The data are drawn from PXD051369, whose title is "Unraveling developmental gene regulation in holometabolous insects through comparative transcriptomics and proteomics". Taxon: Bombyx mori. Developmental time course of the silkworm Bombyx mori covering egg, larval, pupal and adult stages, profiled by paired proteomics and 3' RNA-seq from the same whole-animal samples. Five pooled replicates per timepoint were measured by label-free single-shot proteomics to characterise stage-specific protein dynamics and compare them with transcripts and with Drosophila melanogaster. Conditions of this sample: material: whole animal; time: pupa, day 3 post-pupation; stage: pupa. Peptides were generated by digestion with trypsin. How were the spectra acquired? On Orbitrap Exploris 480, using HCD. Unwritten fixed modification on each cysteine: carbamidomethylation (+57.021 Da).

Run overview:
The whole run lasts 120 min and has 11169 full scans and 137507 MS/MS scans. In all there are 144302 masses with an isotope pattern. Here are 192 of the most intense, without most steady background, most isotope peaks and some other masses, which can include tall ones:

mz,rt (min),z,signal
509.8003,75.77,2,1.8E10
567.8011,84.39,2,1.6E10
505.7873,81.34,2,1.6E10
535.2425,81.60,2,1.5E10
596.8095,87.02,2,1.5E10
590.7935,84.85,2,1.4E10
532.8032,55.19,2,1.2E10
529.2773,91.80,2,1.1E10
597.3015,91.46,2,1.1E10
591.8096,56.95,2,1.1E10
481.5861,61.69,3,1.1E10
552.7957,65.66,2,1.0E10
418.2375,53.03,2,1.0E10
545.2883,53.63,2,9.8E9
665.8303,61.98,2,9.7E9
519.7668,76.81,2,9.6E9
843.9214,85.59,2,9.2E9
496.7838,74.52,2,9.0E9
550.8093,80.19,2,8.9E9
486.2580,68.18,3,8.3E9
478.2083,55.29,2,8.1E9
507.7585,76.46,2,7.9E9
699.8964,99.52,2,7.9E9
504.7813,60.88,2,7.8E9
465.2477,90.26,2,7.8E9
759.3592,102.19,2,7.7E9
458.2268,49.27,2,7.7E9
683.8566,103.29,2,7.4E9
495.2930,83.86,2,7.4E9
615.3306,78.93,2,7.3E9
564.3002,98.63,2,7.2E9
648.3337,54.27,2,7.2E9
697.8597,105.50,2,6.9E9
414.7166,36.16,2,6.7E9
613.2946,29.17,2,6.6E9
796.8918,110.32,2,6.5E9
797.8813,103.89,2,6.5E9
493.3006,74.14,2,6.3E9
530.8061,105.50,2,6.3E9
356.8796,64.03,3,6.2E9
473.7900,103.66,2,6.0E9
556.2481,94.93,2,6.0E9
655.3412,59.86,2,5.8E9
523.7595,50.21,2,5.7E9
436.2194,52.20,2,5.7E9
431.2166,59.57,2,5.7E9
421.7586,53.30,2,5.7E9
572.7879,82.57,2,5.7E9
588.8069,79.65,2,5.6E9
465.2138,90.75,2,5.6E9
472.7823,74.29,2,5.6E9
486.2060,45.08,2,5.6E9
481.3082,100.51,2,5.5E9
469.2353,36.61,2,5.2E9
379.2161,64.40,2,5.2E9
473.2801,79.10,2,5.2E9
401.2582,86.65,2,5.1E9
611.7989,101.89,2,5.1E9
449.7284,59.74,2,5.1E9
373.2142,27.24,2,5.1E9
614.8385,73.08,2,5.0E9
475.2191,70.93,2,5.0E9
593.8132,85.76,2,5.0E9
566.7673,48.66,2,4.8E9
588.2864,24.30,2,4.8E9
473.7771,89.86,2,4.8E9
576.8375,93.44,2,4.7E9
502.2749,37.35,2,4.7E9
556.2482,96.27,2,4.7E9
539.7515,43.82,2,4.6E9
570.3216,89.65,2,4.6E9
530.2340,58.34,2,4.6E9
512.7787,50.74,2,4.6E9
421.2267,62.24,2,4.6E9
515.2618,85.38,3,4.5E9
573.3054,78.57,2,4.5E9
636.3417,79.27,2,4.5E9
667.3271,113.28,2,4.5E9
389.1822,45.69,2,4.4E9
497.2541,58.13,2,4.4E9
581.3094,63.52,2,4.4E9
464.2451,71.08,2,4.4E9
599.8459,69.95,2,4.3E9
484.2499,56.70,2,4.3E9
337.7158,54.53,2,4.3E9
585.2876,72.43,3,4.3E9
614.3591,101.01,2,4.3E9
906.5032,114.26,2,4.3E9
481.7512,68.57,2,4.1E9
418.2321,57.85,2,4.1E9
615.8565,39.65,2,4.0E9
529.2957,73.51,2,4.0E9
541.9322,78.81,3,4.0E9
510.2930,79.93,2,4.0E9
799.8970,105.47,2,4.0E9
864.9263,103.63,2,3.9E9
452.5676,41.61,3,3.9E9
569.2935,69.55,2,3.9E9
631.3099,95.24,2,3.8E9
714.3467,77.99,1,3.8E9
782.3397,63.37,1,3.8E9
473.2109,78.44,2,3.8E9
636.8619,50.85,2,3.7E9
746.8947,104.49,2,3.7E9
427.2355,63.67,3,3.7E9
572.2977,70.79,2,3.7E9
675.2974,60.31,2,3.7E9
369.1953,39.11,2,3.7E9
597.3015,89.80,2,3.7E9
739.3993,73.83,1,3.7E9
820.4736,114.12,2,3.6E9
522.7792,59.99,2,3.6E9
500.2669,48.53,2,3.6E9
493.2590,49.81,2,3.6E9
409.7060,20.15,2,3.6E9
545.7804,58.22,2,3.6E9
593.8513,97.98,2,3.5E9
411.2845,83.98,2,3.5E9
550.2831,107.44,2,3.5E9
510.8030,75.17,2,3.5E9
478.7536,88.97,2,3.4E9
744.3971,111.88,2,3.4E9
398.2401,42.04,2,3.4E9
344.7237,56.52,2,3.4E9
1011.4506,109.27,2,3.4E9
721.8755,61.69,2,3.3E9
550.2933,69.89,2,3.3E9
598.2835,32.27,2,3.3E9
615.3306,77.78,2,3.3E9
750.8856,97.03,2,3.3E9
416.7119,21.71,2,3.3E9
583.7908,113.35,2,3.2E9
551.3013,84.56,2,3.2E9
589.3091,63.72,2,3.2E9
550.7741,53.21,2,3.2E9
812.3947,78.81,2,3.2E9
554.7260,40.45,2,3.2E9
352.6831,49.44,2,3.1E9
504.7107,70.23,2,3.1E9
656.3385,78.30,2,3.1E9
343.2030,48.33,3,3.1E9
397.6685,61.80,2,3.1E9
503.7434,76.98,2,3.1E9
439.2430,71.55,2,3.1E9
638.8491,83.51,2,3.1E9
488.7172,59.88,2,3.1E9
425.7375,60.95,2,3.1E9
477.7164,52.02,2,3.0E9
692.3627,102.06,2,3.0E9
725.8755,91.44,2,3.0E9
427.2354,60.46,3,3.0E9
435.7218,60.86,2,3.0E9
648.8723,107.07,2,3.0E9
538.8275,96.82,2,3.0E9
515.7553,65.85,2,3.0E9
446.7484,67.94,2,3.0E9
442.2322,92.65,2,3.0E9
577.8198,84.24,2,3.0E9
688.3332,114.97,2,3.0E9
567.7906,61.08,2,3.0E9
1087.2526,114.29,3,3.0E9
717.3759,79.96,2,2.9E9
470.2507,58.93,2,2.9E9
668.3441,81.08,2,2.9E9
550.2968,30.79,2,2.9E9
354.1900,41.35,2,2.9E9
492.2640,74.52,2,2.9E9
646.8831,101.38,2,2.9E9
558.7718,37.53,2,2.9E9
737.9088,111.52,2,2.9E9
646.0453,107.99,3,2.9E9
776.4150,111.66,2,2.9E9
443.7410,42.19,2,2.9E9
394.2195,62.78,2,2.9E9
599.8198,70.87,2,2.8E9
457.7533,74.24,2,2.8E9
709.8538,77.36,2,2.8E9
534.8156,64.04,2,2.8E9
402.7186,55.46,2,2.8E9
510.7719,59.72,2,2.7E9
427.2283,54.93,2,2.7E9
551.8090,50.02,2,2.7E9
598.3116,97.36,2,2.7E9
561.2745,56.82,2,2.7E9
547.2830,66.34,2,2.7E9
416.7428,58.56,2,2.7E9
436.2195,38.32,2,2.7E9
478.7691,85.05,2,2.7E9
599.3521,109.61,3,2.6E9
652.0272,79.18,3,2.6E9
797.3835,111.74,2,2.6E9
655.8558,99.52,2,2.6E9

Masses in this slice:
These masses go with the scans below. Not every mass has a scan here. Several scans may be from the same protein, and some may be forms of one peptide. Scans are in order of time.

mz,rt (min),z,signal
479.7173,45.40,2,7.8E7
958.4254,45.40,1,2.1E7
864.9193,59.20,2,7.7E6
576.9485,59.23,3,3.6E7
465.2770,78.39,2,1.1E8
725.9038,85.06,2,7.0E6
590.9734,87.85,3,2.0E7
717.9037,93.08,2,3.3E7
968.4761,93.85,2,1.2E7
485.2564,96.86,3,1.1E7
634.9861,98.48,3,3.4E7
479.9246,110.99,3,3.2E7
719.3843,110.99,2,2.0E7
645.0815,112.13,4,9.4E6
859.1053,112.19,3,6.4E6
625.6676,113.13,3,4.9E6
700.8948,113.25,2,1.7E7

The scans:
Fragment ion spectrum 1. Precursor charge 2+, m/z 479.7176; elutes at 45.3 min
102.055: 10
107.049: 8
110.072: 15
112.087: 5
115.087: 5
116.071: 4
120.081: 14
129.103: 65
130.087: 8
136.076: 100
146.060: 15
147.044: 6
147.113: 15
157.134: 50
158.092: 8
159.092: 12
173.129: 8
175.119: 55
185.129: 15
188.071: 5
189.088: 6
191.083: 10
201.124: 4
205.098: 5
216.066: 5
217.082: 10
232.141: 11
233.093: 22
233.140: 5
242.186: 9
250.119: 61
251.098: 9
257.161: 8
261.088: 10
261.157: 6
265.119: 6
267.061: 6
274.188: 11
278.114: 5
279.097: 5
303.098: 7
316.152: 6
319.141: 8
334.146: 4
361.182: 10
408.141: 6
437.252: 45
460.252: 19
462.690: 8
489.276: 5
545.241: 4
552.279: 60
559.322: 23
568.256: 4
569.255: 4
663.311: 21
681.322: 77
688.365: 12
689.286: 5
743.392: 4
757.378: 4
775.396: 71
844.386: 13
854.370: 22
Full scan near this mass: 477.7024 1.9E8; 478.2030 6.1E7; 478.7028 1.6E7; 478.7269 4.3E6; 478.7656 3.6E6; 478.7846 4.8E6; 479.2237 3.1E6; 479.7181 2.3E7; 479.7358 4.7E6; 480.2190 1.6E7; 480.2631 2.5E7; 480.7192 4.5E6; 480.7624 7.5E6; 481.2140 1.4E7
Peptide: NYEDYVR - secure
Fragment annotation:
102.055: 10 "Imm-E"
107.049: 8 "unassigned"
110.072: 15 "unassigned"
112.087: 5 "Imm-R-17"
115.087: 5 "unassigned"
116.071: 4 "unassigned"
120.081: 14 "unassigned"
129.103: 65 "unassigned"
130.087: 8 "unassigned"
136.076: 100 "Imm-Y"
146.060: 15 "unassigned"
147.044: 6 "unassigned"
147.113: 15 "unassigned"
157.134: 50 "unassigned"
158.092: 8 "y1-17"
159.092: 12 "unassigned"
173.129: 8 "unassigned"
175.119: 55 "y1"
185.129: 15 "unassigned"
188.071: 5 "unassigned"
189.088: 6 "unassigned"
191.083: 10 "unassigned"
201.124: 4 "unassigned"
205.098: 5 "unassigned"
216.066: 5 "unassigned"
217.082: 10 "unassigned"
232.141: 11 "unassigned"
233.093: 22 "unassigned"
233.140: 5 "unassigned"
242.186: 9 "unassigned"
250.119: 61 "a2"
251.098: 9 "unassigned"
257.161: 8 "y2-17"
261.088: 10 "b2-17"
261.157: 6 "unassigned"
265.119: 6 "unassigned"
267.061: 6 "unassigned"
274.188: 11 "y2"
278.114: 5 "b2"
279.097: 5 "internal DY"
303.098: 7 "unassigned"
316.152: 6 "unassigned"
319.141: 8 "unassigned"
334.146: 4 "unassigned"
361.182: 10 "unassigned"
408.141: 6 "internal YED"
437.252: 45 "y3"
460.252: 19 "unassigned"
462.690: 8 "unassigned"
489.276: 5 "unassigned"
545.241: 4 "unassigned"
552.279: 60 "y4"
559.322: 23 "unassigned"
568.256: 4 "unassigned"
569.255: 4 "unassigned"
663.311: 21 "y5-18"
681.322: 77 "y5"
688.365: 12 "unassigned"
689.286: 5 "unassigned"
743.392: 4 "unassigned"
757.378: 4 "unassigned"
775.396: 71 "unassigned"
844.386: 13 "y6"
854.370: 22 "unassigned"

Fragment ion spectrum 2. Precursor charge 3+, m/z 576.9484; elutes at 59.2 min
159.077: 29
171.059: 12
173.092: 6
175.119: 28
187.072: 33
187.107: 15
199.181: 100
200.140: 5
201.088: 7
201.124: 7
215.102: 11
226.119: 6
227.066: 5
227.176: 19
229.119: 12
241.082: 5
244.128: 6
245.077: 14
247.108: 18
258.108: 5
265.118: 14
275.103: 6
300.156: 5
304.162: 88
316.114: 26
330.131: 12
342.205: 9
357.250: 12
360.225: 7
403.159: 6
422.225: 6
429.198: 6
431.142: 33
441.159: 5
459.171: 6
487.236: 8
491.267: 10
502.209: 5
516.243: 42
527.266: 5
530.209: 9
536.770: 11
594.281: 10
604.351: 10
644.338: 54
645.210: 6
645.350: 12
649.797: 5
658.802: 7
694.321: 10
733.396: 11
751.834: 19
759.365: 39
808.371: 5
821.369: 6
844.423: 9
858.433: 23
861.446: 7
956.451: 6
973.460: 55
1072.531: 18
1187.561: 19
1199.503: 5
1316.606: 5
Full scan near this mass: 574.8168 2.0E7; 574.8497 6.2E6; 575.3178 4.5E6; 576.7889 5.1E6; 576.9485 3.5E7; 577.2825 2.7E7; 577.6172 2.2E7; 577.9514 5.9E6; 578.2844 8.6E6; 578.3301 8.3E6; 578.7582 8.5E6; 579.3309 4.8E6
Peptide: LLDAEDVDVDKPDER - secure
Fragment annotation:
159.077: 29 "internal DA-28"
171.059: 12 "unassigned"
173.092: 6 "internal AE-28"
175.119: 28 "y1"
187.072: 33 "internal DA"
187.107: 15 "internal DV-28"
199.181: 100 "a2"
200.140: 5 "unassigned"
201.088: 7 "internal AE"
201.124: 7 "internal LD-28"
215.102: 11 "internal DV"
226.119: 6 "unassigned"
227.066: 5 "internal ED-18"
227.176: 19 "b2"
229.119: 12 "internal LD"
241.082: 5 "unassigned"
244.128: 6 "internal DK"
245.077: 14 "internal ED"
247.108: 18 "unassigned"
258.108: 5 "unassigned"
265.118: 14 "unassigned"
275.103: 6 "unassigned"
300.156: 5 "internal LDA"
304.162: 88 "y2"
316.114: 26 "internal DAE"
330.131: 12 "internal DVD"
342.205: 9 "b3"
357.250: 12 "unassigned"
360.225: 7 "unassigned"
403.159: 6 "unassigned"
422.225: 6 "unassigned"
429.198: 6 "internal LDAE"
431.142: 33 "internal DAED"
441.159: 5 "unassigned"
459.171: 6 "internal EDVD"
487.236: 8 "y8(2+)"
491.267: 10 "unassigned"
502.209: 5 "unassigned"
516.243: 42 "y4"
527.266: 5 "unassigned"
530.209: 9 "unassigned"
536.770: 11 "y9(2+)"
594.281: 10 "y10(2+)"
604.351: 10 "unassigned"
644.338: 54 "y5"
645.210: 6 "unassigned"
645.350: 12 "unassigned"
649.797: 5 "y11-18(2+)"
658.802: 7 "y11(2+)"
694.321: 10 "y12(2+)"
733.396: 11 "unassigned"
751.834: 19 "y13(2+)"
759.365: 39 "y6"
808.371: 5 "y14(2+)"
821.369: 6 "unassigned"
844.423: 9 "unassigned"
858.433: 23 "y7"
861.446: 7 "unassigned"
956.451: 6 "unassigned"
973.460: 55 "y8"
1072.531: 18 "y9"
1187.561: 19 "y10"
1199.503: 5 "unassigned"
1316.606: 5 "y11"
Apparently also in the isolation window: EYQELMNVK (2+), giving 360.225: y3, 491.267: y4, 604.351: y5, 733.396: y6, 861.446: y7

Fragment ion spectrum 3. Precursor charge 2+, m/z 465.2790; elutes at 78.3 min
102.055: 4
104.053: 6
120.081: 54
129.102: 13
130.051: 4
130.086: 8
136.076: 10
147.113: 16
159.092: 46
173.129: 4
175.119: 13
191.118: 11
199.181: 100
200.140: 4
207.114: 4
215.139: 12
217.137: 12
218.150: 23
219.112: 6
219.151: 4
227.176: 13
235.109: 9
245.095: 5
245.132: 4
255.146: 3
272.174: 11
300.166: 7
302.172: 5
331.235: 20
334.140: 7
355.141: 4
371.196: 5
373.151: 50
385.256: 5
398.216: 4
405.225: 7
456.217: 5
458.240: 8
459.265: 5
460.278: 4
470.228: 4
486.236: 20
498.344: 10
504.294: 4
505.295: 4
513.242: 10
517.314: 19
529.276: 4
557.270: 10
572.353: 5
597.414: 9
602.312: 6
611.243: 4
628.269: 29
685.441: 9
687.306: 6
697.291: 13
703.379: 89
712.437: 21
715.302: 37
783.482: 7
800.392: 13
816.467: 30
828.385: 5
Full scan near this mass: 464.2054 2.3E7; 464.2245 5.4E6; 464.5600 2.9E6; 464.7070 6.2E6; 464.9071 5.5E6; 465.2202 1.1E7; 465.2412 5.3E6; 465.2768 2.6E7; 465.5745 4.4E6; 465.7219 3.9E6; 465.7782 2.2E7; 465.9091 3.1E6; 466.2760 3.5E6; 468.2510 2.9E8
Peptide: IIGEWLAK - probable
Fragment annotation:
102.055: 4 "Imm-E"
104.053: 6 "unassigned"
120.081: 54 "unassigned"
129.102: 13 "y1-18"
130.051: 4 "unassigned"
130.086: 8 "y1-17"
136.076: 10 "unassigned"
147.113: 16 "y1"
159.092: 46 "Imm-W"
173.129: 4 "unassigned"
175.119: 13 "unassigned"
191.118: 11 "unassigned"
199.181: 100 "a2"
200.140: 4 "y2-18"
207.114: 4 "unassigned"
215.139: 12 "unassigned"
217.137: 12 "unassigned"
218.150: 23 "y2"
219.112: 6 "unassigned"
219.151: 4 "y2 isotope"
227.176: 13 "b2"
235.109: 9 "unassigned"
245.095: 5 "unassigned"
245.132: 4 "unassigned"
255.146: 3 "unassigned"
272.174: 11 "unassigned"
300.166: 7 "unassigned"
302.172: 5 "unassigned"
331.235: 20 "y3"
334.140: 7 "unassigned"
355.141: 4 "internal GEW-18"
371.196: 5 "unassigned"
373.151: 50 "internal GEW"
385.256: 5 "unassigned"
398.216: 4 "unassigned"
405.225: 7 "unassigned"
456.217: 5 "unassigned"
458.240: 8 "unassigned"
459.265: 5 "unassigned"
460.278: 4 "unassigned"
470.228: 4 "unassigned"
486.236: 20 "internal IGEW"
498.344: 10 "unassigned"
504.294: 4 "unassigned"
505.295: 4 "unassigned"
513.242: 10 "unassigned"
517.314: 19 "y4"
529.276: 4 "unassigned"
557.270: 10 "unassigned"
572.353: 5 "unassigned"
597.414: 9 "unassigned"
602.312: 6 "unassigned"
611.243: 4 "unassigned"
628.269: 29 "unassigned"
685.441: 9 "unassigned"
687.306: 6 "unassigned"
697.291: 13 "unassigned"
703.379: 89 "y6"
712.437: 21 "unassigned"
715.302: 37 "unassigned"
783.482: 7 "unassigned"
800.392: 13 "unassigned"
816.467: 30 "y7"
828.385: 5 "unassigned"

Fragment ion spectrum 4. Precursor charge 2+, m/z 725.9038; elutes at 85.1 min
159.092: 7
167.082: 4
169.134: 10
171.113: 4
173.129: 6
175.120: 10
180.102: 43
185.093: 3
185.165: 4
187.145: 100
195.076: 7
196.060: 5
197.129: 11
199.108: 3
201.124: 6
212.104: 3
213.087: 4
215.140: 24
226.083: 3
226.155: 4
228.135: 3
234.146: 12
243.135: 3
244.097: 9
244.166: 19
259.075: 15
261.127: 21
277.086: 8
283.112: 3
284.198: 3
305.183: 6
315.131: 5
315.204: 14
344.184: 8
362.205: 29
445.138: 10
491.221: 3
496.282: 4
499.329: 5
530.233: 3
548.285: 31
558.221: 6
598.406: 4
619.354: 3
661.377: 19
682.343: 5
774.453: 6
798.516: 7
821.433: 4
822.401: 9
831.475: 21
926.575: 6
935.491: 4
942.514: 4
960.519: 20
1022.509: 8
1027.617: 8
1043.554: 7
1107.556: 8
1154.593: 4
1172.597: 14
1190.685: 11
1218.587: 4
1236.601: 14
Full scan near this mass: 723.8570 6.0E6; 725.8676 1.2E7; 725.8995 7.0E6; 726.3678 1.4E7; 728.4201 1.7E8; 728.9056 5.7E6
Peptide: LM[Oxidation]YTQSLVAIAPK - probable
Fragment annotation:
159.092: 7 "unassigned"
167.082: 4 "unassigned"
169.134: 10 "unassigned"
171.113: 4 "unassigned"
173.129: 6 "unassigned"
175.120: 10 "unassigned"
180.102: 43 "unassigned"
185.093: 3 "unassigned"
185.165: 4 "unassigned"
187.145: 100 "unassigned"
195.076: 7 "unassigned"
196.060: 5 "unassigned"
197.129: 11 "b2-64"
199.108: 3 "unassigned"
201.124: 6 "unassigned"
212.104: 3 "unassigned"
213.087: 4 "unassigned"
215.140: 24 "unassigned"
226.083: 3 "unassigned"
226.155: 4 "y2-18"
228.135: 3 "unassigned"
234.146: 12 "unassigned"
243.135: 3 "unassigned"
244.097: 9 "unassigned"
244.166: 19 "y2"
259.075: 15 "unassigned"
261.127: 21 "b2"
277.086: 8 "unassigned"
283.112: 3 "unassigned"
284.198: 3 "unassigned"
305.183: 6 "unassigned"
315.131: 5 "unassigned"
315.204: 14 "y3"
344.184: 8 "unassigned"
362.205: 29 "unassigned"
445.138: 10 "unassigned"
491.221: 3 "unassigned"
496.282: 4 "unassigned"
499.329: 5 "y5"
530.233: 3 "unassigned"
548.285: 31 "unassigned"
558.221: 6 "unassigned"
598.406: 4 "y6"
619.354: 3 "unassigned"
661.377: 19 "unassigned"
682.343: 5 "unassigned"
774.453: 6 "unassigned"
798.516: 7 "y8"
821.433: 4 "unassigned"
822.401: 9 "unassigned"
831.475: 21 "unassigned"
926.575: 6 "y9"
935.491: 4 "unassigned"
942.514: 4 "unassigned"
960.519: 20 "unassigned"
1022.509: 8 "unassigned"
1027.617: 8 "y10"
1043.554: 7 "unassigned"
1107.556: 8 "unassigned"
1154.593: 4 "unassigned"
1172.597: 14 "unassigned"
1190.685: 11 "y11"
1218.587: 4 "unassigned"
1236.601: 14 "unassigned"
Apparently also in the isolation window: TIEM[Oxidation]EGLLWGASK (2+), giving 215.140: b2, 234.146: y2, 305.183: y3, 344.184: b3, 362.205: y4, 491.221: b4, 548.285: y5, 774.453: y7, 831.475: y8, 960.519: y9, 1107.556: y10, 1236.601: y11

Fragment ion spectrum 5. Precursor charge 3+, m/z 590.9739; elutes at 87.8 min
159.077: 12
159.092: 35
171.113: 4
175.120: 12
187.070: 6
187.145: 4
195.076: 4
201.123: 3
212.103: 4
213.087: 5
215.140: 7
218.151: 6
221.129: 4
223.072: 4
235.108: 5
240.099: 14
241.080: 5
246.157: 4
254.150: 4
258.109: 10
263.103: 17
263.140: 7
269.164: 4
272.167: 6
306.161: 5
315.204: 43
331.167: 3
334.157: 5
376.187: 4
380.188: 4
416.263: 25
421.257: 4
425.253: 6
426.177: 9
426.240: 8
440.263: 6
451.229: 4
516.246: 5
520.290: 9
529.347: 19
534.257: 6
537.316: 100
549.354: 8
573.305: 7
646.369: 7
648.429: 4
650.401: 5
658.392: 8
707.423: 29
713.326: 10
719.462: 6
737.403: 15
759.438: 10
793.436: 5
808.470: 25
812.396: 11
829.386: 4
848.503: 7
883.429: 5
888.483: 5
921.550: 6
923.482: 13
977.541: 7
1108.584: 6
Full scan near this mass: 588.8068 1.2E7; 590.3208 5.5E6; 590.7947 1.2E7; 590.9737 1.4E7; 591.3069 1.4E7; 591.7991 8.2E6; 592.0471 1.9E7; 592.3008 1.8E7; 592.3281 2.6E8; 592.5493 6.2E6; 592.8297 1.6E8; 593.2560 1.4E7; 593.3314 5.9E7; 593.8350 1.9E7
Peptide: LEHAFDVAETELGIAR - secure
Fragment annotation:
159.077: 12 "unassigned"
159.092: 35 "unassigned"
171.113: 4 "unassigned"
175.120: 12 "y1"
187.070: 6 "unassigned"
187.145: 4 "unassigned"
195.076: 4 "unassigned"
201.123: 3 "unassigned"
212.103: 4 "unassigned"
213.087: 5 "unassigned"
215.140: 7 "a2"
218.151: 6 "unassigned"
221.129: 4 "unassigned"
223.072: 4 "unassigned"
235.108: 5 "unassigned"
240.099: 14 "unassigned"
241.080: 5 "unassigned"
246.157: 4 "y2"
254.150: 4 "unassigned"
258.109: 10 "unassigned"
263.103: 17 "unassigned"
263.140: 7 "unassigned"
269.164: 4 "unassigned"
272.167: 6 "unassigned"
306.161: 5 "unassigned"
315.204: 43 "unassigned"
331.167: 3 "unassigned"
334.157: 5 "unassigned"
376.187: 4 "unassigned"
380.188: 4 "unassigned"
416.263: 25 "y4"
421.257: 4 "unassigned"
425.253: 6 "unassigned"
426.177: 9 "unassigned"
426.240: 8 "unassigned"
440.263: 6 "unassigned"
451.229: 4 "b4"
516.246: 5 "unassigned"
520.290: 9 "unassigned"
529.347: 19 "y5"
534.257: 6 "unassigned"
537.316: 100 "unassigned"
549.354: 8 "unassigned"
573.305: 7 "unassigned"
646.369: 7 "unassigned"
648.429: 4 "unassigned"
650.401: 5 "unassigned"
658.392: 8 "y6"
707.423: 29 "unassigned"
713.326: 10 "b6"
719.462: 6 "unassigned"
737.403: 15 "unassigned"
759.438: 10 "y7"
793.436: 5 "unassigned"
808.470: 25 "unassigned"
812.396: 11 "b7"
829.386: 4 "unassigned"
848.503: 7 "unassigned"
883.429: 5 "b8"
888.483: 5 "y8"
921.550: 6 "unassigned"
923.482: 13 "unassigned"
977.541: 7 "unassigned"
1108.584: 6 "unassigned"

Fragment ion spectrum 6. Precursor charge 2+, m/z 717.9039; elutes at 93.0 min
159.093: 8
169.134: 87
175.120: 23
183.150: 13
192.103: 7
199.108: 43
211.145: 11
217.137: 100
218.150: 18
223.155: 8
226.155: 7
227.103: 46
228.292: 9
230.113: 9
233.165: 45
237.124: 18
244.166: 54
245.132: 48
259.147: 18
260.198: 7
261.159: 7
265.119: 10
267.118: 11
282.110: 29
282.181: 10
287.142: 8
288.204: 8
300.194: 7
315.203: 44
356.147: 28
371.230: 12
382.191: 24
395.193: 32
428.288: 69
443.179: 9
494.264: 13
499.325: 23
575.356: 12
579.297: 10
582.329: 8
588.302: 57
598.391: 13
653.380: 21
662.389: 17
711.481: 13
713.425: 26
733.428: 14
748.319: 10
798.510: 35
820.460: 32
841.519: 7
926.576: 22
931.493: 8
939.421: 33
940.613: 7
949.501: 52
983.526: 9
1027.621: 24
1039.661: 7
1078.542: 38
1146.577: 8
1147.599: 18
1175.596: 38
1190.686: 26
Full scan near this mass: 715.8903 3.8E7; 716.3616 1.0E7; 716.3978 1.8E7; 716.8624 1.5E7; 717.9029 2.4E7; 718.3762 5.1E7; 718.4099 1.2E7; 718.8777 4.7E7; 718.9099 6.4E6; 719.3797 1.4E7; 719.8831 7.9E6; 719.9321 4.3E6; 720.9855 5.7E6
Compared with scan 4, the neutral mass is about 16.00 Da lighter. The peaks in common include that scan's y2, y3, y5, y6, y8, y9, y10 and y11. Moved by the same mass: that scan's b2 to 245.132.
Peptide: LMYTQSLVAIAPK - secure
Fragment annotation:
159.093: 8 "unassigned"
169.134: 87 "unassigned"
175.120: 23 "unassigned"
183.150: 13 "unassigned"
192.103: 7 "unassigned"
199.108: 43 "unassigned"
211.145: 11 "unassigned"
217.137: 100 "a2"
218.150: 18 "unassigned"
223.155: 8 "unassigned"
226.155: 7 "y2-18"
227.103: 46 "unassigned"
228.292: 9 "unassigned"
230.113: 9 "unassigned"
233.165: 45 "unassigned"
237.124: 18 "unassigned"
244.166: 54 "y2"
245.132: 48 "b2"
259.147: 18 "unassigned"
260.198: 7 "unassigned"
261.159: 7 "unassigned"
265.119: 10 "unassigned"
267.118: 11 "unassigned"
282.110: 29 "unassigned"
282.181: 10 "internal IAP"
287.142: 8 "unassigned"
288.204: 8 "unassigned"
300.194: 7 "internal SLV"
315.203: 44 "y3"
356.147: 28 "unassigned"
371.230: 12 "internal SLVA"
382.191: 24 "unassigned"
395.193: 32 "unassigned"
428.288: 69 "y4"
443.179: 9 "unassigned"
494.264: 13 "unassigned"
499.325: 23 "y5"
575.356: 12 "unassigned"
579.297: 10 "unassigned"
582.329: 8 "unassigned"
588.302: 57 "unassigned"
598.391: 13 "y6"
653.380: 21 "unassigned"
662.389: 17 "unassigned"
711.481: 13 "y7"
713.425: 26 "unassigned"
733.428: 14 "unassigned"
748.319: 10 "unassigned"
798.510: 35 "y8"
820.460: 32 "unassigned"
841.519: 7 "unassigned"
926.576: 22 "y9"
931.493: 8 "unassigned"
939.421: 33 "unassigned"
940.613: 7 "unassigned"
949.501: 52 "unassigned"
983.526: 9 "unassigned"
1027.621: 24 "y10"
1039.661: 7 "unassigned"
1078.542: 38 "unassigned"
1146.577: 8 "unassigned"
1147.599: 18 "unassigned"
1175.596: 38 "unassigned"
1190.686: 26 "y11"
Apparently also in the isolation window: LFPEESASFPLAK (2+), giving 218.150: y2, 261.159: b2, 575.356: y5, 662.389: y6, 733.428: y7, 820.460: y8, 949.501: y9, 1078.542: y10, 1175.596: y11

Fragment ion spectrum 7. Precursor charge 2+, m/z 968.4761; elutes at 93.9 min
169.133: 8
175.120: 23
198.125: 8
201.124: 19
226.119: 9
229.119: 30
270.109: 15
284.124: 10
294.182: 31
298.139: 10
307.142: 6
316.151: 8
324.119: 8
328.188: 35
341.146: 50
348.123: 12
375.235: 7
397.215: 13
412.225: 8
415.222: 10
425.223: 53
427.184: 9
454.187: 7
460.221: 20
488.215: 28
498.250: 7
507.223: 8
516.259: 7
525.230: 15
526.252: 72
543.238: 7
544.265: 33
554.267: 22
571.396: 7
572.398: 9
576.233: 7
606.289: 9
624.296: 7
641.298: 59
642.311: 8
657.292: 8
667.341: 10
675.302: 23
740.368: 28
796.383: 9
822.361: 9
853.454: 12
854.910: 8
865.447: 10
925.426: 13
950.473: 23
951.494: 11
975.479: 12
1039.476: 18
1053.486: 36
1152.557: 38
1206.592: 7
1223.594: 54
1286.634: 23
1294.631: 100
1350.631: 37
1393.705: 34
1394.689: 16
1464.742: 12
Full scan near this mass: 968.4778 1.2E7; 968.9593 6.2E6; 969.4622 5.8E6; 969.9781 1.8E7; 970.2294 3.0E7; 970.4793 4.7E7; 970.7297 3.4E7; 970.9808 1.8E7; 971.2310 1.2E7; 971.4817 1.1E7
Peptide: TTGPDAVAAVQEEYESLR - probable
Fragment annotation:
169.133: 8 "unassigned"
175.120: 23 "y1"
198.125: 8 "unassigned"
201.124: 19 "unassigned"
226.119: 9 "unassigned"
229.119: 30 "unassigned"
270.109: 15 "internal GPD"
284.124: 10 "internal PDA"
294.182: 31 "unassigned"
298.139: 10 "unassigned"
307.142: 6 "unassigned"
316.151: 8 "unassigned"
324.119: 8 "unassigned"
328.188: 35 "unassigned"
341.146: 50 "internal GPDA"
348.123: 12 "unassigned"
375.235: 7 "y3"
397.215: 13 "unassigned"
412.225: 8 "unassigned"
415.222: 10 "unassigned"
425.223: 53 "unassigned"
427.184: 9 "unassigned"
454.187: 7 "b5-18"
460.221: 20 "unassigned"
488.215: 28 "unassigned"
498.250: 7 "unassigned"
507.223: 8 "unassigned"
516.259: 7 "unassigned"
525.230: 15 "b6-18"
526.252: 72 "unassigned"
543.238: 7 "b6"
544.265: 33 "unassigned"
554.267: 22 "unassigned"
571.396: 7 "unassigned"
572.398: 9 "unassigned"
576.233: 7 "unassigned"
606.289: 9 "unassigned"
624.296: 7 "b7-18"
641.298: 59 "unassigned"
642.311: 8 "b7"
657.292: 8 "unassigned"
667.341: 10 "y5"
675.302: 23 "unassigned"
740.368: 28 "unassigned"
796.383: 9 "y6"
822.361: 9 "unassigned"
853.454: 12 "unassigned"
854.910: 8 "unassigned"
865.447: 10 "b10-18"
925.426: 13 "y7"
950.473: 23 "unassigned"
951.494: 11 "unassigned"
975.479: 12 "unassigned"
1039.476: 18 "unassigned"
1053.486: 36 "y8"
1152.557: 38 "y9"
1206.592: 7 "unassigned"
1223.594: 54 "y10"
1286.634: 23 "unassigned"
1294.631: 100 "y11"
1350.631: 37 "unassigned"
1393.705: 34 "y12"
1394.689: 16 "unassigned"
1464.742: 12 "y13"

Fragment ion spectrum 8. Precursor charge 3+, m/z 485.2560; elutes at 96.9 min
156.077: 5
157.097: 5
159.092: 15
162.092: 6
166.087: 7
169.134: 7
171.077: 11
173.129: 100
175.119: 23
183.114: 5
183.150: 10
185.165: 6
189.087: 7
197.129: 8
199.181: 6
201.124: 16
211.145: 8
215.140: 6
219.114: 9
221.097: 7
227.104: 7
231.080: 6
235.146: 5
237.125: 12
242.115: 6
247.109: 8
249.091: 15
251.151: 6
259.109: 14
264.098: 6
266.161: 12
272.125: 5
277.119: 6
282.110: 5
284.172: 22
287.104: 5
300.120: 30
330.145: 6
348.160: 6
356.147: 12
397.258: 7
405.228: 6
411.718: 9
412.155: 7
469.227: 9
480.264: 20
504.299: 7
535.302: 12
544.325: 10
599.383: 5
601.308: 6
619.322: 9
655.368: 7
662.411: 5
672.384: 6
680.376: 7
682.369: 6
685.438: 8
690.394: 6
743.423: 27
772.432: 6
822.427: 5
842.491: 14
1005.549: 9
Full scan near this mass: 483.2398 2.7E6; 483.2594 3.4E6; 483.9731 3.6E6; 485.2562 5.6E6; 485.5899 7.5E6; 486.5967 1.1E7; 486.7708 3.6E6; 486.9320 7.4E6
Peptide: SIM[Oxidation]TYVAQFLHK - secure
Fragment annotation:
156.077: 5 "unassigned"
157.097: 5 "unassigned"
159.092: 15 "unassigned"
162.092: 6 "unassigned"
166.087: 7 "unassigned"
169.134: 7 "unassigned"
171.077: 11 "unassigned"
173.129: 100 "a2"
175.119: 23 "unassigned"
183.114: 5 "b2-18"
183.150: 10 "unassigned"
185.165: 6 "unassigned"
189.087: 7 "unassigned"
197.129: 8 "unassigned"
199.181: 6 "unassigned"
201.124: 16 "b2"
211.145: 8 "unassigned"
215.140: 6 "unassigned"
219.114: 9 "unassigned"
221.097: 7 "unassigned"
227.104: 7 "unassigned"
231.080: 6 "unassigned"
235.146: 5 "unassigned"
237.125: 12 "unassigned"
242.115: 6 "unassigned"
247.109: 8 "unassigned"
249.091: 15 "unassigned"
251.151: 6 "unassigned"
259.109: 14 "unassigned"
264.098: 6 "unassigned"
266.161: 12 "y2-18"
272.125: 5 "unassigned"
277.119: 6 "unassigned"
282.110: 5 "unassigned"
284.172: 22 "y2"
287.104: 5 "unassigned"
300.120: 30 "unassigned"
330.145: 6 "unassigned"
348.160: 6 "b3"
356.147: 12 "unassigned"
397.258: 7 "y3"
405.228: 6 "unassigned"
411.718: 9 "unassigned"
412.155: 7 "internal M[Oxidation]TY"
469.227: 9 "unassigned"
480.264: 20 "unassigned"
504.299: 7 "unassigned"
535.302: 12 "unassigned"
544.325: 10 "y4"
599.383: 5 "unassigned"
601.308: 6 "unassigned"
619.322: 9 "unassigned"
655.368: 7 "unassigned"
662.411: 5 "unassigned"
672.384: 6 "y5"
680.376: 7 "unassigned"
682.369: 6 "unassigned"
685.438: 8 "unassigned"
690.394: 6 "unassigned"
743.423: 27 "y6"
772.432: 6 "unassigned"
822.427: 5 "unassigned"
842.491: 14 "y7"
1005.549: 9 "y8"

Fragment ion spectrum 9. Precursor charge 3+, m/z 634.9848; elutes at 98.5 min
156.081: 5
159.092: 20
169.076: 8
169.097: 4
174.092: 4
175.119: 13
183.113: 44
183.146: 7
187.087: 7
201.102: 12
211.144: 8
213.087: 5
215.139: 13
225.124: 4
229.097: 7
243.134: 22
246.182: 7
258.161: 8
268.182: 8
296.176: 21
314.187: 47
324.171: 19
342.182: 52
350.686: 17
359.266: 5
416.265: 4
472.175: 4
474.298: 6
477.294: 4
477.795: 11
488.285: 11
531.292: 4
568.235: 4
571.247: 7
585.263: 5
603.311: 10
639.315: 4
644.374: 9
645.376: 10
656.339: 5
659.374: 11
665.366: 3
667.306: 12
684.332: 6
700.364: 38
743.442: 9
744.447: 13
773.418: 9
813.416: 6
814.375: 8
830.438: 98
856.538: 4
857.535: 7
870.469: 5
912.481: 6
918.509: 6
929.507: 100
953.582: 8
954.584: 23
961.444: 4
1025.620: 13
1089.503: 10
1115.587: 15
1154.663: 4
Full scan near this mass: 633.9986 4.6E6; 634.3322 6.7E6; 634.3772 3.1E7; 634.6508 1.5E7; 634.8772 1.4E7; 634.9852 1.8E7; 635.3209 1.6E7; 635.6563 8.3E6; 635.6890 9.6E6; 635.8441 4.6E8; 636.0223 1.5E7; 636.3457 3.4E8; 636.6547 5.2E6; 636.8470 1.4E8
Peptide: LEEHSAFFAGLPDVVDR picked at isotope +1 - secure
Fragment annotation:
156.081: 5 "unassigned"
159.092: 20 "unassigned"
169.076: 8 "unassigned"
169.097: 4 "unassigned"
174.092: 4 "unassigned"
175.119: 13 "y1"
183.113: 44 "unassigned"
183.146: 7 "unassigned"
187.087: 7 "unassigned"
201.102: 12 "unassigned"
211.144: 8 "unassigned"
213.087: 5 "unassigned"
215.139: 13 "a2"
225.124: 4 "b2-18"
229.097: 7 "unassigned"
243.134: 22 "b2"
246.182: 7 "unassigned"
258.161: 8 "unassigned"
268.182: 8 "unassigned"
296.176: 21 "unassigned"
314.187: 47 "unassigned"
324.171: 19 "unassigned"
342.182: 52 "unassigned"
350.686: 17 "y6(2+)"
359.266: 5 "unassigned"
416.265: 4 "unassigned"
472.175: 4 "unassigned"
474.298: 6 "unassigned"
477.294: 4 "unassigned"
477.795: 11 "unassigned"
488.285: 11 "y4"
531.292: 4 "unassigned"
568.235: 4 "unassigned"
571.247: 7 "unassigned"
585.263: 5 "unassigned"
603.311: 10 "y5"
639.315: 4 "a6"
644.374: 9 "unassigned"
645.376: 10 "unassigned"
656.339: 5 "unassigned"
659.374: 11 "unassigned"
665.366: 3 "unassigned"
667.306: 12 "b6"
684.332: 6 "unassigned"
700.364: 38 "y6"
743.442: 9 "unassigned"
744.447: 13 "unassigned"
773.418: 9 "unassigned"
813.416: 6 "unassigned"
814.375: 8 "b7"
830.438: 98 "unassigned"
856.538: 4 "unassigned"
857.535: 7 "unassigned"
870.469: 5 "y8"
912.481: 6 "unassigned"
918.509: 6 "unassigned"
929.507: 100 "unassigned"
953.582: 8 "unassigned"
954.584: 23 "unassigned"
961.444: 4 "b8"
1025.620: 13 "unassigned"
1089.503: 10 "b10"
1115.587: 15 "unassigned"
1154.663: 4 "unassigned"

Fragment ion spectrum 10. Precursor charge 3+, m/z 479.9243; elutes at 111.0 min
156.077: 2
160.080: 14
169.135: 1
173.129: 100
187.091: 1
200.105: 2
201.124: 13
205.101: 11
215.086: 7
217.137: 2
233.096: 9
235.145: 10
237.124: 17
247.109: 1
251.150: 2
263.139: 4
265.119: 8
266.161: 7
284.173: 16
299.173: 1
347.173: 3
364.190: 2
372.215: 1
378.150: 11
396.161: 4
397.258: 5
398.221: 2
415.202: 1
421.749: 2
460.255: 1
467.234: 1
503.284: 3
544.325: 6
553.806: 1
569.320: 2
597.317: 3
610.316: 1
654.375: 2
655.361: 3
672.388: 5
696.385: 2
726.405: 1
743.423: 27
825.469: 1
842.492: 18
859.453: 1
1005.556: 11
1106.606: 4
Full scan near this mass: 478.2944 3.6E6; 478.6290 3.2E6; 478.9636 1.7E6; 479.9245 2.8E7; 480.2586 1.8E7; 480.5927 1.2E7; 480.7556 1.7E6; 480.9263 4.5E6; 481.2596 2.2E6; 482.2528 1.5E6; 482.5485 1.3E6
Compared with scan 8, the neutral mass is about 16.00 Da lighter. Shared peaks include scan 8's b2, y2, y3, y4, y5, y6, y7 and y8.
Peptide: SIMTYVAQFLHK - secure
Fragment annotation:
156.077: 2 "unassigned"
160.080: 14 "unassigned"
169.135: 1 "unassigned"
173.129: 100 "a2"
187.091: 1 "unassigned"
200.105: 2 "internal AQ"
201.124: 13 "b2"
205.101: 11 "internal MT-28"
215.086: 7 "internal MT-18"
217.137: 2 "unassigned"
233.096: 9 "internal MT"
235.145: 10 "internal YV-28"
237.124: 17 "internal TY-28"
247.109: 1 "internal TY-18"
251.150: 2 "internal LH"
263.139: 4 "internal YV"
265.119: 8 "internal TY"
266.161: 7 "y2-18"
284.173: 16 "y2"
299.173: 1 "internal VAQ"
347.173: 3 "internal AQF"
364.190: 2 "internal TYV"
372.215: 1 "y6(2+)"
378.150: 11 "internal MTY-18"
396.161: 4 "internal MTY"
397.258: 5 "y3"
398.221: 2 "internal FLH"
415.202: 1 "b4-18"
421.749: 2 "y7(2+)"
460.255: 1 "internal AQFL"
467.234: 1 "unassigned"
503.284: 3 "y8(2+)"
544.325: 6 "y4"
553.806: 1 "y9(2+)"
569.320: 2 "unassigned"
597.317: 3 "unassigned"
610.316: 1 "y10-18(2+)"
654.375: 2 "unassigned"
655.361: 3 "y5-17"
672.388: 5 "y5"
696.385: 2 "unassigned"
726.405: 1 "unassigned"
743.423: 27 "y6"
825.469: 1 "y7-17"
842.492: 18 "y7"
859.453: 1 "unassigned"
1005.556: 11 "y8"
1106.606: 4 "y9"

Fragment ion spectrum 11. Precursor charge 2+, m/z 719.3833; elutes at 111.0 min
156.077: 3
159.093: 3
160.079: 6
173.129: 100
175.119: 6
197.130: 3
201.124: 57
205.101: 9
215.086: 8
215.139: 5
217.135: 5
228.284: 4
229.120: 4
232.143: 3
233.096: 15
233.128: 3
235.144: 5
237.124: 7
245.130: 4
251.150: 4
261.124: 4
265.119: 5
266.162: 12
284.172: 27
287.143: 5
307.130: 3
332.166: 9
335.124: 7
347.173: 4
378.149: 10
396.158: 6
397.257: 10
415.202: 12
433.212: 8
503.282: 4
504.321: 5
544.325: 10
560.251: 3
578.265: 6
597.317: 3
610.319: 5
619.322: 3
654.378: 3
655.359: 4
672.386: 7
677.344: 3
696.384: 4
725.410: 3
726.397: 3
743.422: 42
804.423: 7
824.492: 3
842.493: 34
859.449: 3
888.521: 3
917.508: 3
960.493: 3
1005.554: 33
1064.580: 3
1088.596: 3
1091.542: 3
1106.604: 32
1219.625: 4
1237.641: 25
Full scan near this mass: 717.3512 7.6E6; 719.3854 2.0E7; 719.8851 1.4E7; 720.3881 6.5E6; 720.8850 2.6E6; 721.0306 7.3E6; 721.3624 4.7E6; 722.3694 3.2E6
Same neutral mass as scan 10, at another charge and at about the same time. Shared peaks include that scan's y3, y4, y5, y6, y7, y8, y8(2+) and y9.
Peptide: SIMTYVAQFLHK - secure
Fragment annotation:
156.077: 3 "unassigned"
159.093: 3 "unassigned"
160.079: 6 "unassigned"
173.129: 100 "a2"
175.119: 6 "unassigned"
197.130: 3 "unassigned"
201.124: 57 "b2"
205.101: 9 "internal MT-28"
215.086: 8 "internal MT-18"
215.139: 5 "unassigned"
217.135: 5 "unassigned"
228.284: 4 "unassigned"
229.120: 4 "unassigned"
232.143: 3 "unassigned"
233.096: 15 "internal MT"
233.128: 3 "unassigned"
235.144: 5 "unassigned"
237.124: 7 "internal TY-28"
245.130: 4 "internal IM"
251.150: 4 "internal LH"
261.124: 4 "unassigned"
265.119: 5 "internal TY"
266.162: 12 "y2-18"
284.172: 27 "y2"
287.143: 5 "unassigned"
307.130: 3 "unassigned"
332.166: 9 "b3"
335.124: 7 "unassigned"
347.173: 4 "internal AQF"
378.149: 10 "internal MTY-18"
396.158: 6 "internal MTY"
397.257: 10 "y3"
415.202: 12 "b4-18"
433.212: 8 "b4"
503.282: 4 "y8(2+)"
504.321: 5 "unassigned"
544.325: 10 "y4"
560.251: 3 "unassigned"
578.265: 6 "b5-18"
597.317: 3 "unassigned"
610.319: 5 "y10-18(2+)"
619.322: 3 "y10(2+)"
654.378: 3 "unassigned"
655.359: 4 "y5-17"
672.386: 7 "y5"
677.344: 3 "unassigned"
696.384: 4 "unassigned"
725.410: 3 "unassigned"
726.397: 3 "y6-17"
743.422: 42 "y6"
804.423: 7 "unassigned"
824.492: 3 "unassigned"
842.493: 34 "y7"
859.449: 3 "unassigned"
888.521: 3 "unassigned"
917.508: 3 "unassigned"
960.493: 3 "unassigned"
1005.554: 33 "y8"
1064.580: 3 "unassigned"
1088.596: 3 "y9-18"
1091.542: 3 "unassigned"
1106.604: 32 "y9"
1219.625: 4 "y10-18"
1237.641: 25 "y10"

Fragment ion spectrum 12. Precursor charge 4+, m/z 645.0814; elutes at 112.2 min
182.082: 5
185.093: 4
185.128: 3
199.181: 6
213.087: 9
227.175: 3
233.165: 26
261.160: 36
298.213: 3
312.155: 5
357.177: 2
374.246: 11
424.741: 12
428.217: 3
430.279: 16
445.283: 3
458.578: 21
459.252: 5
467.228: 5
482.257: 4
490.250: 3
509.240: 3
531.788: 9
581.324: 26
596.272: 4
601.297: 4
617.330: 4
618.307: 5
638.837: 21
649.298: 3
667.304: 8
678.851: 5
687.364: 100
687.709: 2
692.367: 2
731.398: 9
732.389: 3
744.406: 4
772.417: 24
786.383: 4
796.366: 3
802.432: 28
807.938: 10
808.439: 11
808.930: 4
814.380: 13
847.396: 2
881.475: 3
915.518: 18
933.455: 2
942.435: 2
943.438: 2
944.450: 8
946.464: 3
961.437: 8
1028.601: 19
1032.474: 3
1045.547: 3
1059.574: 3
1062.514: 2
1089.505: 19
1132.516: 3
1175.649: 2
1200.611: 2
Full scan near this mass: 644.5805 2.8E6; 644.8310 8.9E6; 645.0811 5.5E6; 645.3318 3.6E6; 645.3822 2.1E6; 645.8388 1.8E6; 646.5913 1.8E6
Peptide: LEEHSAFFAGLPDVVDRFDAALR picked at isotope +2 - secure
Fragment annotation:
182.082: 5 "unassigned"
185.093: 4 "internal PD-28"
185.128: 3 "internal AL"
199.181: 6 "unassigned"
213.087: 9 "internal PD"
227.175: 3 "unassigned"
233.165: 26 "unassigned"
261.160: 36 "unassigned"
298.213: 3 "unassigned"
312.155: 5 "internal PDV"
357.177: 2 "unassigned"
374.246: 11 "unassigned"
424.741: 12 "y7(2+)"
428.217: 3 "unassigned"
430.279: 16 "y4"
445.283: 3 "unassigned"
458.578: 21 "y12(3+)"
459.252: 5 "unassigned"
467.228: 5 "unassigned"
482.257: 4 "y8(2+)"
490.250: 3 "unassigned"
509.240: 3 "b4"
531.788: 9 "y9(2+)"
581.324: 26 "y10(2+)"
596.272: 4 "b5"
601.297: 4 "unassigned"
617.330: 4 "unassigned"
618.307: 5 "unassigned"
638.837: 21 "y11(2+)"
649.298: 3 "b6-18"
667.304: 8 "b6"
678.851: 5 "y12-17(2+)"
687.364: 100 "y12(2+)"
687.709: 2 "unassigned"
692.367: 2 "y6"
731.398: 9 "unassigned"
732.389: 3 "unassigned"
744.406: 4 "unassigned"
772.417: 24 "y14(2+)"
786.383: 4 "a7"
796.366: 3 "b7-18"
802.432: 28 "unassigned"
807.938: 10 "y15(2+)"
808.439: 11 "y15(2+) isotope"
808.930: 4 "unassigned"
814.380: 13 "b7"
847.396: 2 "unassigned"
881.475: 3 "y16(2+)"
915.518: 18 "unassigned"
933.455: 2 "b17-18(2+)"
942.435: 2 "unassigned"
943.438: 2 "b8-18"
944.450: 8 "unassigned"
946.464: 3 "y8-17"
961.437: 8 "b8"
1028.601: 19 "unassigned"
1032.474: 3 "b9"
1045.547: 3 "y9-17"
1059.574: 3 "unassigned"
1062.514: 2 "unassigned"
1089.505: 19 "b10"
1132.516: 3 "unassigned"
1175.649: 2 "unassigned"
1200.611: 2 "unassigned"

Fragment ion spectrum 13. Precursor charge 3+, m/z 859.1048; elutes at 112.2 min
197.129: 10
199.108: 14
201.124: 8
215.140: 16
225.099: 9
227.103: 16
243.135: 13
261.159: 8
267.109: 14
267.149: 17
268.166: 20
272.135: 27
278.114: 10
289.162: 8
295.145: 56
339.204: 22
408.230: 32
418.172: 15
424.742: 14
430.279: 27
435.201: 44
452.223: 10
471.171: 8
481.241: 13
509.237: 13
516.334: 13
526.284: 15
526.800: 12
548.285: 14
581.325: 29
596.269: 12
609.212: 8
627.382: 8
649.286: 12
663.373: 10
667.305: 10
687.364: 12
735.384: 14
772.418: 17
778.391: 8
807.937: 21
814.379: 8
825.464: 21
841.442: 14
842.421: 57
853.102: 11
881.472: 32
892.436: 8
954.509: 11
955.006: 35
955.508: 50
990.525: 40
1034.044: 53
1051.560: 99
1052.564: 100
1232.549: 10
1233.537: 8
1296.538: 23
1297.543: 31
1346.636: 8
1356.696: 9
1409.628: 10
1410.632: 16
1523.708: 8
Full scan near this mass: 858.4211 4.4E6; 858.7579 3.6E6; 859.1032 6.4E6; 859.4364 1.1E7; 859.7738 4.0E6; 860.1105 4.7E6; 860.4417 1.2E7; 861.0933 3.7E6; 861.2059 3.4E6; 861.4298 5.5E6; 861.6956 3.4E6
Peptide: LEEHSAFFAGLPDVVDRFDAALR - secure
Fragment annotation:
197.129: 10 "unassigned"
199.108: 14 "unassigned"
201.124: 8 "unassigned"
215.140: 16 "a2"
225.099: 9 "unassigned"
227.103: 16 "unassigned"
243.135: 13 "b2"
261.159: 8 "unassigned"
267.109: 14 "unassigned"
267.149: 17 "unassigned"
268.166: 20 "internal GLP"
272.135: 27 "unassigned"
278.114: 10 "unassigned"
289.162: 8 "unassigned"
295.145: 56 "unassigned"
339.204: 22 "internal AGLP"
408.230: 32 "unassigned"
418.172: 15 "unassigned"
424.742: 14 "y7(2+)"
430.279: 27 "y4"
435.201: 44 "unassigned"
452.223: 10 "unassigned"
471.171: 8 "unassigned"
481.241: 13 "a4"
509.237: 13 "b4"
516.334: 13 "unassigned"
526.284: 15 "unassigned"
526.800: 12 "unassigned"
548.285: 14 "unassigned"
581.325: 29 "y10(2+)"
596.269: 12 "b5"
609.212: 8 "unassigned"
627.382: 8 "unassigned"
649.286: 12 "unassigned"
663.373: 10 "unassigned"
667.305: 10 "b6"
687.364: 12 "y12(2+)"
735.384: 14 "y20(3+)"
772.418: 17 "y14(2+)"
778.391: 8 "y21(3+)"
807.937: 21 "y15(2+)"
814.379: 8 "b7"
825.464: 21 "unassigned"
841.442: 14 "unassigned"
842.421: 57 "unassigned"
853.102: 11 "precursor-18(3+)"
881.472: 32 "y16(2+)"
892.436: 8 "unassigned"
954.509: 11 "unassigned"
955.006: 35 "y17(2+)"
955.508: 50 "y17(2+) isotope"
990.525: 40 "y18(2+)"
1034.044: 53 "y19(2+)"
1051.560: 99 "unassigned"
1052.564: 100 "unassigned"
1232.549: 10 "unassigned"
1233.537: 8 "unassigned"
1296.538: 23 "unassigned"
1297.543: 31 "unassigned"
1346.636: 8 "unassigned"
1356.696: 9 "y12-17"
1409.628: 10 "unassigned"
1410.632: 16 "unassigned"
1523.708: 8 "unassigned"

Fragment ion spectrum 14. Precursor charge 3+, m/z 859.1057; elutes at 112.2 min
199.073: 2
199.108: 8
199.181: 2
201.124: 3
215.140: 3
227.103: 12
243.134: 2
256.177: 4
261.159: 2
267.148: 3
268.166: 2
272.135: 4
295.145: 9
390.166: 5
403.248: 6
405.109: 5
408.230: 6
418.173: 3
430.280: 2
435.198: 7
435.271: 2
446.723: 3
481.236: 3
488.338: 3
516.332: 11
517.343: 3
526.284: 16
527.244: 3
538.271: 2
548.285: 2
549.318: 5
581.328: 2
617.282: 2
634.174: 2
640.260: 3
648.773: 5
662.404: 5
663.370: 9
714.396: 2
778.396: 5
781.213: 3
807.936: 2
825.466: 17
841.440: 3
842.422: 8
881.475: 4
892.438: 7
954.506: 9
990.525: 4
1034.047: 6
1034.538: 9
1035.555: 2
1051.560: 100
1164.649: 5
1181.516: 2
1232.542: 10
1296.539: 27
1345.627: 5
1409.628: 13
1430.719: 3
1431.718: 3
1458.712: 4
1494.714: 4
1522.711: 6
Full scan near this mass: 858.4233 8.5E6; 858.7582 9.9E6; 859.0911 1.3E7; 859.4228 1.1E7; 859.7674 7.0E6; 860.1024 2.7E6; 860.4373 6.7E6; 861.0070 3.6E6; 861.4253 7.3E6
Same precursor as scan 13 and at about the same time. The peaks in common include scan 13's b2, y4, y10(2+), y15(2+), y16(2+), y18(2+), y19(2+) and y21(3+).
Peptide: LEEHSAFFAGLPDVVDRFDAALR - probable
Fragment annotation:
199.073: 2 "unassigned"
199.108: 8 "unassigned"
199.181: 2 "unassigned"
201.124: 3 "unassigned"
215.140: 3 "a2"
227.103: 12 "unassigned"
243.134: 2 "b2"
256.177: 4 "unassigned"
261.159: 2 "unassigned"
267.148: 3 "unassigned"
268.166: 2 "unassigned"
272.135: 4 "unassigned"
295.145: 9 "unassigned"
390.166: 5 "unassigned"
403.248: 6 "unassigned"
405.109: 5 "unassigned"
408.230: 6 "unassigned"
418.173: 3 "unassigned"
430.280: 2 "y4"
435.198: 7 "unassigned"
435.271: 2 "unassigned"
446.723: 3 "unassigned"
481.236: 3 "b8(2+)"
488.338: 3 "unassigned"
516.332: 11 "unassigned"
517.343: 3 "unassigned"
526.284: 16 "unassigned"
527.244: 3 "unassigned"
538.271: 2 "unassigned"
548.285: 2 "unassigned"
549.318: 5 "unassigned"
581.328: 2 "y10(2+)"
617.282: 2 "unassigned"
634.174: 2 "unassigned"
640.260: 3 "unassigned"
648.773: 5 "unassigned"
662.404: 5 "unassigned"
663.370: 9 "unassigned"
714.396: 2 "unassigned"
778.396: 5 "y21(3+)"
781.213: 3 "unassigned"
807.936: 2 "y15(2+)"
825.466: 17 "unassigned"
841.440: 3 "unassigned"
842.422: 8 "unassigned"
881.475: 4 "y16(2+)"
892.438: 7 "unassigned"
954.506: 9 "unassigned"
990.525: 4 "y18(2+)"
1034.047: 6 "y19(2+)"
1034.538: 9 "unassigned"
1035.555: 2 "unassigned"
1051.560: 100 "unassigned"
1164.649: 5 "unassigned"
1181.516: 2 "unassigned"
1232.542: 10 "unassigned"
1296.539: 27 "unassigned"
1345.627: 5 "unassigned"
1409.628: 13 "unassigned"
1430.719: 3 "unassigned"
1431.718: 3 "unassigned"
1458.712: 4 "unassigned"
1494.714: 4 "unassigned"
1522.711: 6 "unassigned"

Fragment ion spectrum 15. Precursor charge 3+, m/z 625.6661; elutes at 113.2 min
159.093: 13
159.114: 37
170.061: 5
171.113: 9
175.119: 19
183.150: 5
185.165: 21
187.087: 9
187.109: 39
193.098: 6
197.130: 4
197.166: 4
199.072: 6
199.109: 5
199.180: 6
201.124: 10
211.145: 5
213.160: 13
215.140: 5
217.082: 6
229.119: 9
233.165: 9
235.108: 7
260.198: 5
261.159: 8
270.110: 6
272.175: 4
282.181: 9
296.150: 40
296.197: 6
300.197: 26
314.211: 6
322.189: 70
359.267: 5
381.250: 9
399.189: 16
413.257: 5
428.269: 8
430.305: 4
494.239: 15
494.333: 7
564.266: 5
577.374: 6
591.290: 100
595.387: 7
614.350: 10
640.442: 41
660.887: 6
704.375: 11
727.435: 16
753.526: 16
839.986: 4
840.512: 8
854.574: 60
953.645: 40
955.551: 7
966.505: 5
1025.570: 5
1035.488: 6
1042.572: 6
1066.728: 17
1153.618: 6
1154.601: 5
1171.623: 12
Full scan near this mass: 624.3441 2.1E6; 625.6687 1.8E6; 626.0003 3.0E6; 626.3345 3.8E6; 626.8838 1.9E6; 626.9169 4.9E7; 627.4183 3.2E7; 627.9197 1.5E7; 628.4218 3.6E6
Peptide: KWLWLLDSELPGDFR - secure
Fragment annotation:
159.093: 13 "Imm-W"
159.114: 37 "unassigned"
170.061: 5 "unassigned"
171.113: 9 "unassigned"
175.119: 19 "y1"
183.150: 5 "unassigned"
185.165: 21 "unassigned"
187.087: 9 "unassigned"
187.109: 39 "unassigned"
193.098: 6 "unassigned"
197.130: 4 "unassigned"
197.166: 4 "unassigned"
199.072: 6 "unassigned"
199.109: 5 "unassigned"
199.180: 6 "unassigned"
201.124: 10 "unassigned"
211.145: 5 "unassigned"
213.160: 13 "unassigned"
215.140: 5 "unassigned"
217.082: 6 "unassigned"
229.119: 9 "unassigned"
233.165: 9 "unassigned"
235.108: 7 "unassigned"
260.198: 5 "unassigned"
261.159: 8 "unassigned"
270.110: 6 "internal PGD"
272.175: 4 "unassigned"
282.181: 9 "unassigned"
296.150: 40 "y5(2+)"
296.197: 6 "unassigned"
300.197: 26 "unassigned"
314.211: 6 "unassigned"
322.189: 70 "y2"
359.267: 5 "unassigned"
381.250: 9 "unassigned"
399.189: 16 "unassigned"
413.257: 5 "internal LWL"
428.269: 8 "b3"
430.305: 4 "unassigned"
494.239: 15 "y4"
494.333: 7 "unassigned"
564.266: 5 "unassigned"
577.374: 6 "unassigned"
591.290: 100 "y5"
595.387: 7 "unassigned"
614.350: 10 "b4"
640.442: 41 "unassigned"
660.887: 6 "unassigned"
704.375: 11 "y6"
727.435: 16 "b5"
753.526: 16 "unassigned"
839.986: 4 "unassigned"
840.512: 8 "b6"
854.574: 60 "unassigned"
953.645: 40 "unassigned"
955.551: 7 "b7"
966.505: 5 "unassigned"
1025.570: 5 "unassigned"
1035.488: 6 "y9"
1042.572: 6 "b8"
1066.728: 17 "unassigned"
1153.618: 6 "b9-18"
1154.601: 5 "b9-17"
1171.623: 12 "b9"

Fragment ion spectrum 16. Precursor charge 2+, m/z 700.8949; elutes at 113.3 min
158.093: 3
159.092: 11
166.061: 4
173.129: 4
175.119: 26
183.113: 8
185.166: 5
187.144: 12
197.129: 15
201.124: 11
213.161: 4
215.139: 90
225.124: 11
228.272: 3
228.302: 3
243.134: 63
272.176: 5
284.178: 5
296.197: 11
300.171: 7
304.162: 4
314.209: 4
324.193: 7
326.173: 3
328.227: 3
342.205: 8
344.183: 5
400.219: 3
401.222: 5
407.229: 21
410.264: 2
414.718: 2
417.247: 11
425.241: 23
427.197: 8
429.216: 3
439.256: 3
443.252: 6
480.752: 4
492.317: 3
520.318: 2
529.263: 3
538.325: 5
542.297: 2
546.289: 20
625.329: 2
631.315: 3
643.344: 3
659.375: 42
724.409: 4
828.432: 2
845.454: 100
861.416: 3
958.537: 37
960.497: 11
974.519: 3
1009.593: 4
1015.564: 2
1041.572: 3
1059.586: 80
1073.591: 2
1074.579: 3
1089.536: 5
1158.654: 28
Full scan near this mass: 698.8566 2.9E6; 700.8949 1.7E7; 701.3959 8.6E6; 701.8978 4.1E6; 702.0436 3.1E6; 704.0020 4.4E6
Peptide: ELVTLWIELER - secure
Fragment annotation:
158.093: 3 "y1-17"
159.092: 11 "Imm-W"
166.061: 4 "unassigned"
173.129: 4 "internal VT-28"
175.119: 26 "y1"
183.113: 8 "internal VT-18"
185.166: 5 "internal LV-28"
187.144: 12 "unassigned"
197.129: 15 "unassigned"
201.124: 11 "internal VT"
213.161: 4 "internal LV"
215.139: 90 "a2"
225.124: 11 "b2-18"
228.272: 3 "unassigned"
228.302: 3 "unassigned"
243.134: 63 "b2"
272.176: 5 "internal LW-28"
284.178: 5 "unassigned"
296.197: 11 "unassigned"
300.171: 7 "internal LW"
304.162: 4 "y2"
314.209: 4 "a3"
324.193: 7 "b3-18"
326.173: 3 "unassigned"
328.227: 3 "unassigned"
342.205: 8 "b3"
344.183: 5 "unassigned"
400.219: 3 "y3-17"
401.222: 5 "internal TLW"
407.229: 21 "unassigned"
410.264: 2 "unassigned"
414.718: 2 "y6-17(2+)"
417.247: 11 "y3"
425.241: 23 "b4-18"
427.197: 8 "unassigned"
429.216: 3 "internal WIE"
439.256: 3 "unassigned"
443.252: 6 "b4"
480.752: 4 "unassigned"
492.317: 3 "unassigned"
520.318: 2 "unassigned"
529.263: 3 "y4-17"
538.325: 5 "b5-18"
542.297: 2 "internal LWIE"
546.289: 20 "y4"
625.329: 2 "unassigned"
631.315: 3 "unassigned"
643.344: 3 "unassigned"
659.375: 42 "y5"
724.409: 4 "b6-18"
828.432: 2 "y6-17"
845.454: 100 "y6"
861.416: 3 "unassigned"
958.537: 37 "y7"
960.497: 11 "unassigned"
974.519: 3 "unassigned"
1009.593: 4 "unassigned"
1015.564: 2 "unassigned"
1041.572: 3 "y8-18"
1059.586: 80 "y8"
1073.591: 2 "unassigned"
1074.579: 3 "unassigned"
1089.536: 5 "unassigned"
1158.654: 28 "y9"

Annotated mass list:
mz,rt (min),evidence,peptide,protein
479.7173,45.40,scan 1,NYEDYVR,Nesprin-1 (A0A8R2LZD3)
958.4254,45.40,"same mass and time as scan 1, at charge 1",NYEDYVR,Nesprin-1 (A0A8R2LZD3)
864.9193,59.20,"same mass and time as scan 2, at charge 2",LLDAEDVDVDKPDER,Nesprin-1 (A0A8R2LZD3)
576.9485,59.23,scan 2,LLDAEDVDVDKPDER,Nesprin-1 (A0A8R2LZD3)
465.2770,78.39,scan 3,IIGEWLAK,Nesprin-1 (A0A8R2LZD3)
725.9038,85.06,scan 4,LM[Oxidation]YTQSLVAIAPK,Nesprin-1 (A0A8R2LZD3)
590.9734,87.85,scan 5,LEHAFDVAETELGIAR,Nesprin-1 (A0A8R2LZD3)
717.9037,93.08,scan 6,LMYTQSLVAIAPK,Nesprin-1 (A0A8R2LZD3)
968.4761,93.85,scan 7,TTGPDAVAAVQEEYESLR,Nesprin-1 (A0A8R2LZD3)
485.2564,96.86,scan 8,SIM[Oxidation]TYVAQFLHK,Nesprin-1 (A0A8R2LZD3)
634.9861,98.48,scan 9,LEEHSAFFAGLPDVVDR picked at isotope +1,Nesprin-1 (A0A8R2LZD3)
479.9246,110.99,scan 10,SIMTYVAQFLHK,Nesprin-1 (A0A8R2LZD3)
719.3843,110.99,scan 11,SIMTYVAQFLHK,Nesprin-1 (A0A8R2LZD3)
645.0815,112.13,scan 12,LEEHSAFFAGLPDVVDRFDAALR picked at isotope +2,Nesprin-1 (A0A8R2LZD3)
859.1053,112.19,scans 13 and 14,LEEHSAFFAGLPDVVDRFDAALR,Nesprin-1 (A0A8R2LZD3)
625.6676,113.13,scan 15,KWLWLLDSELPGDFR,Nesprin-1 (A0A8R2LZD3)
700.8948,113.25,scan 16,ELVTLWIELER,Nesprin-1 (A0A8R2LZD3)

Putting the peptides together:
- Scans 1, 2, 3, 4, 5, 6, 7, 8, 9, 10, 11, 12, 13, 14, 15 and 16: 11 peptides of Nesprin-1 (A0A8R2LZD3). These scans cover residues 383-425, 431-448, 470-476, 494-506, 510-520, 524-546 and 572-594 of its 16957 residues.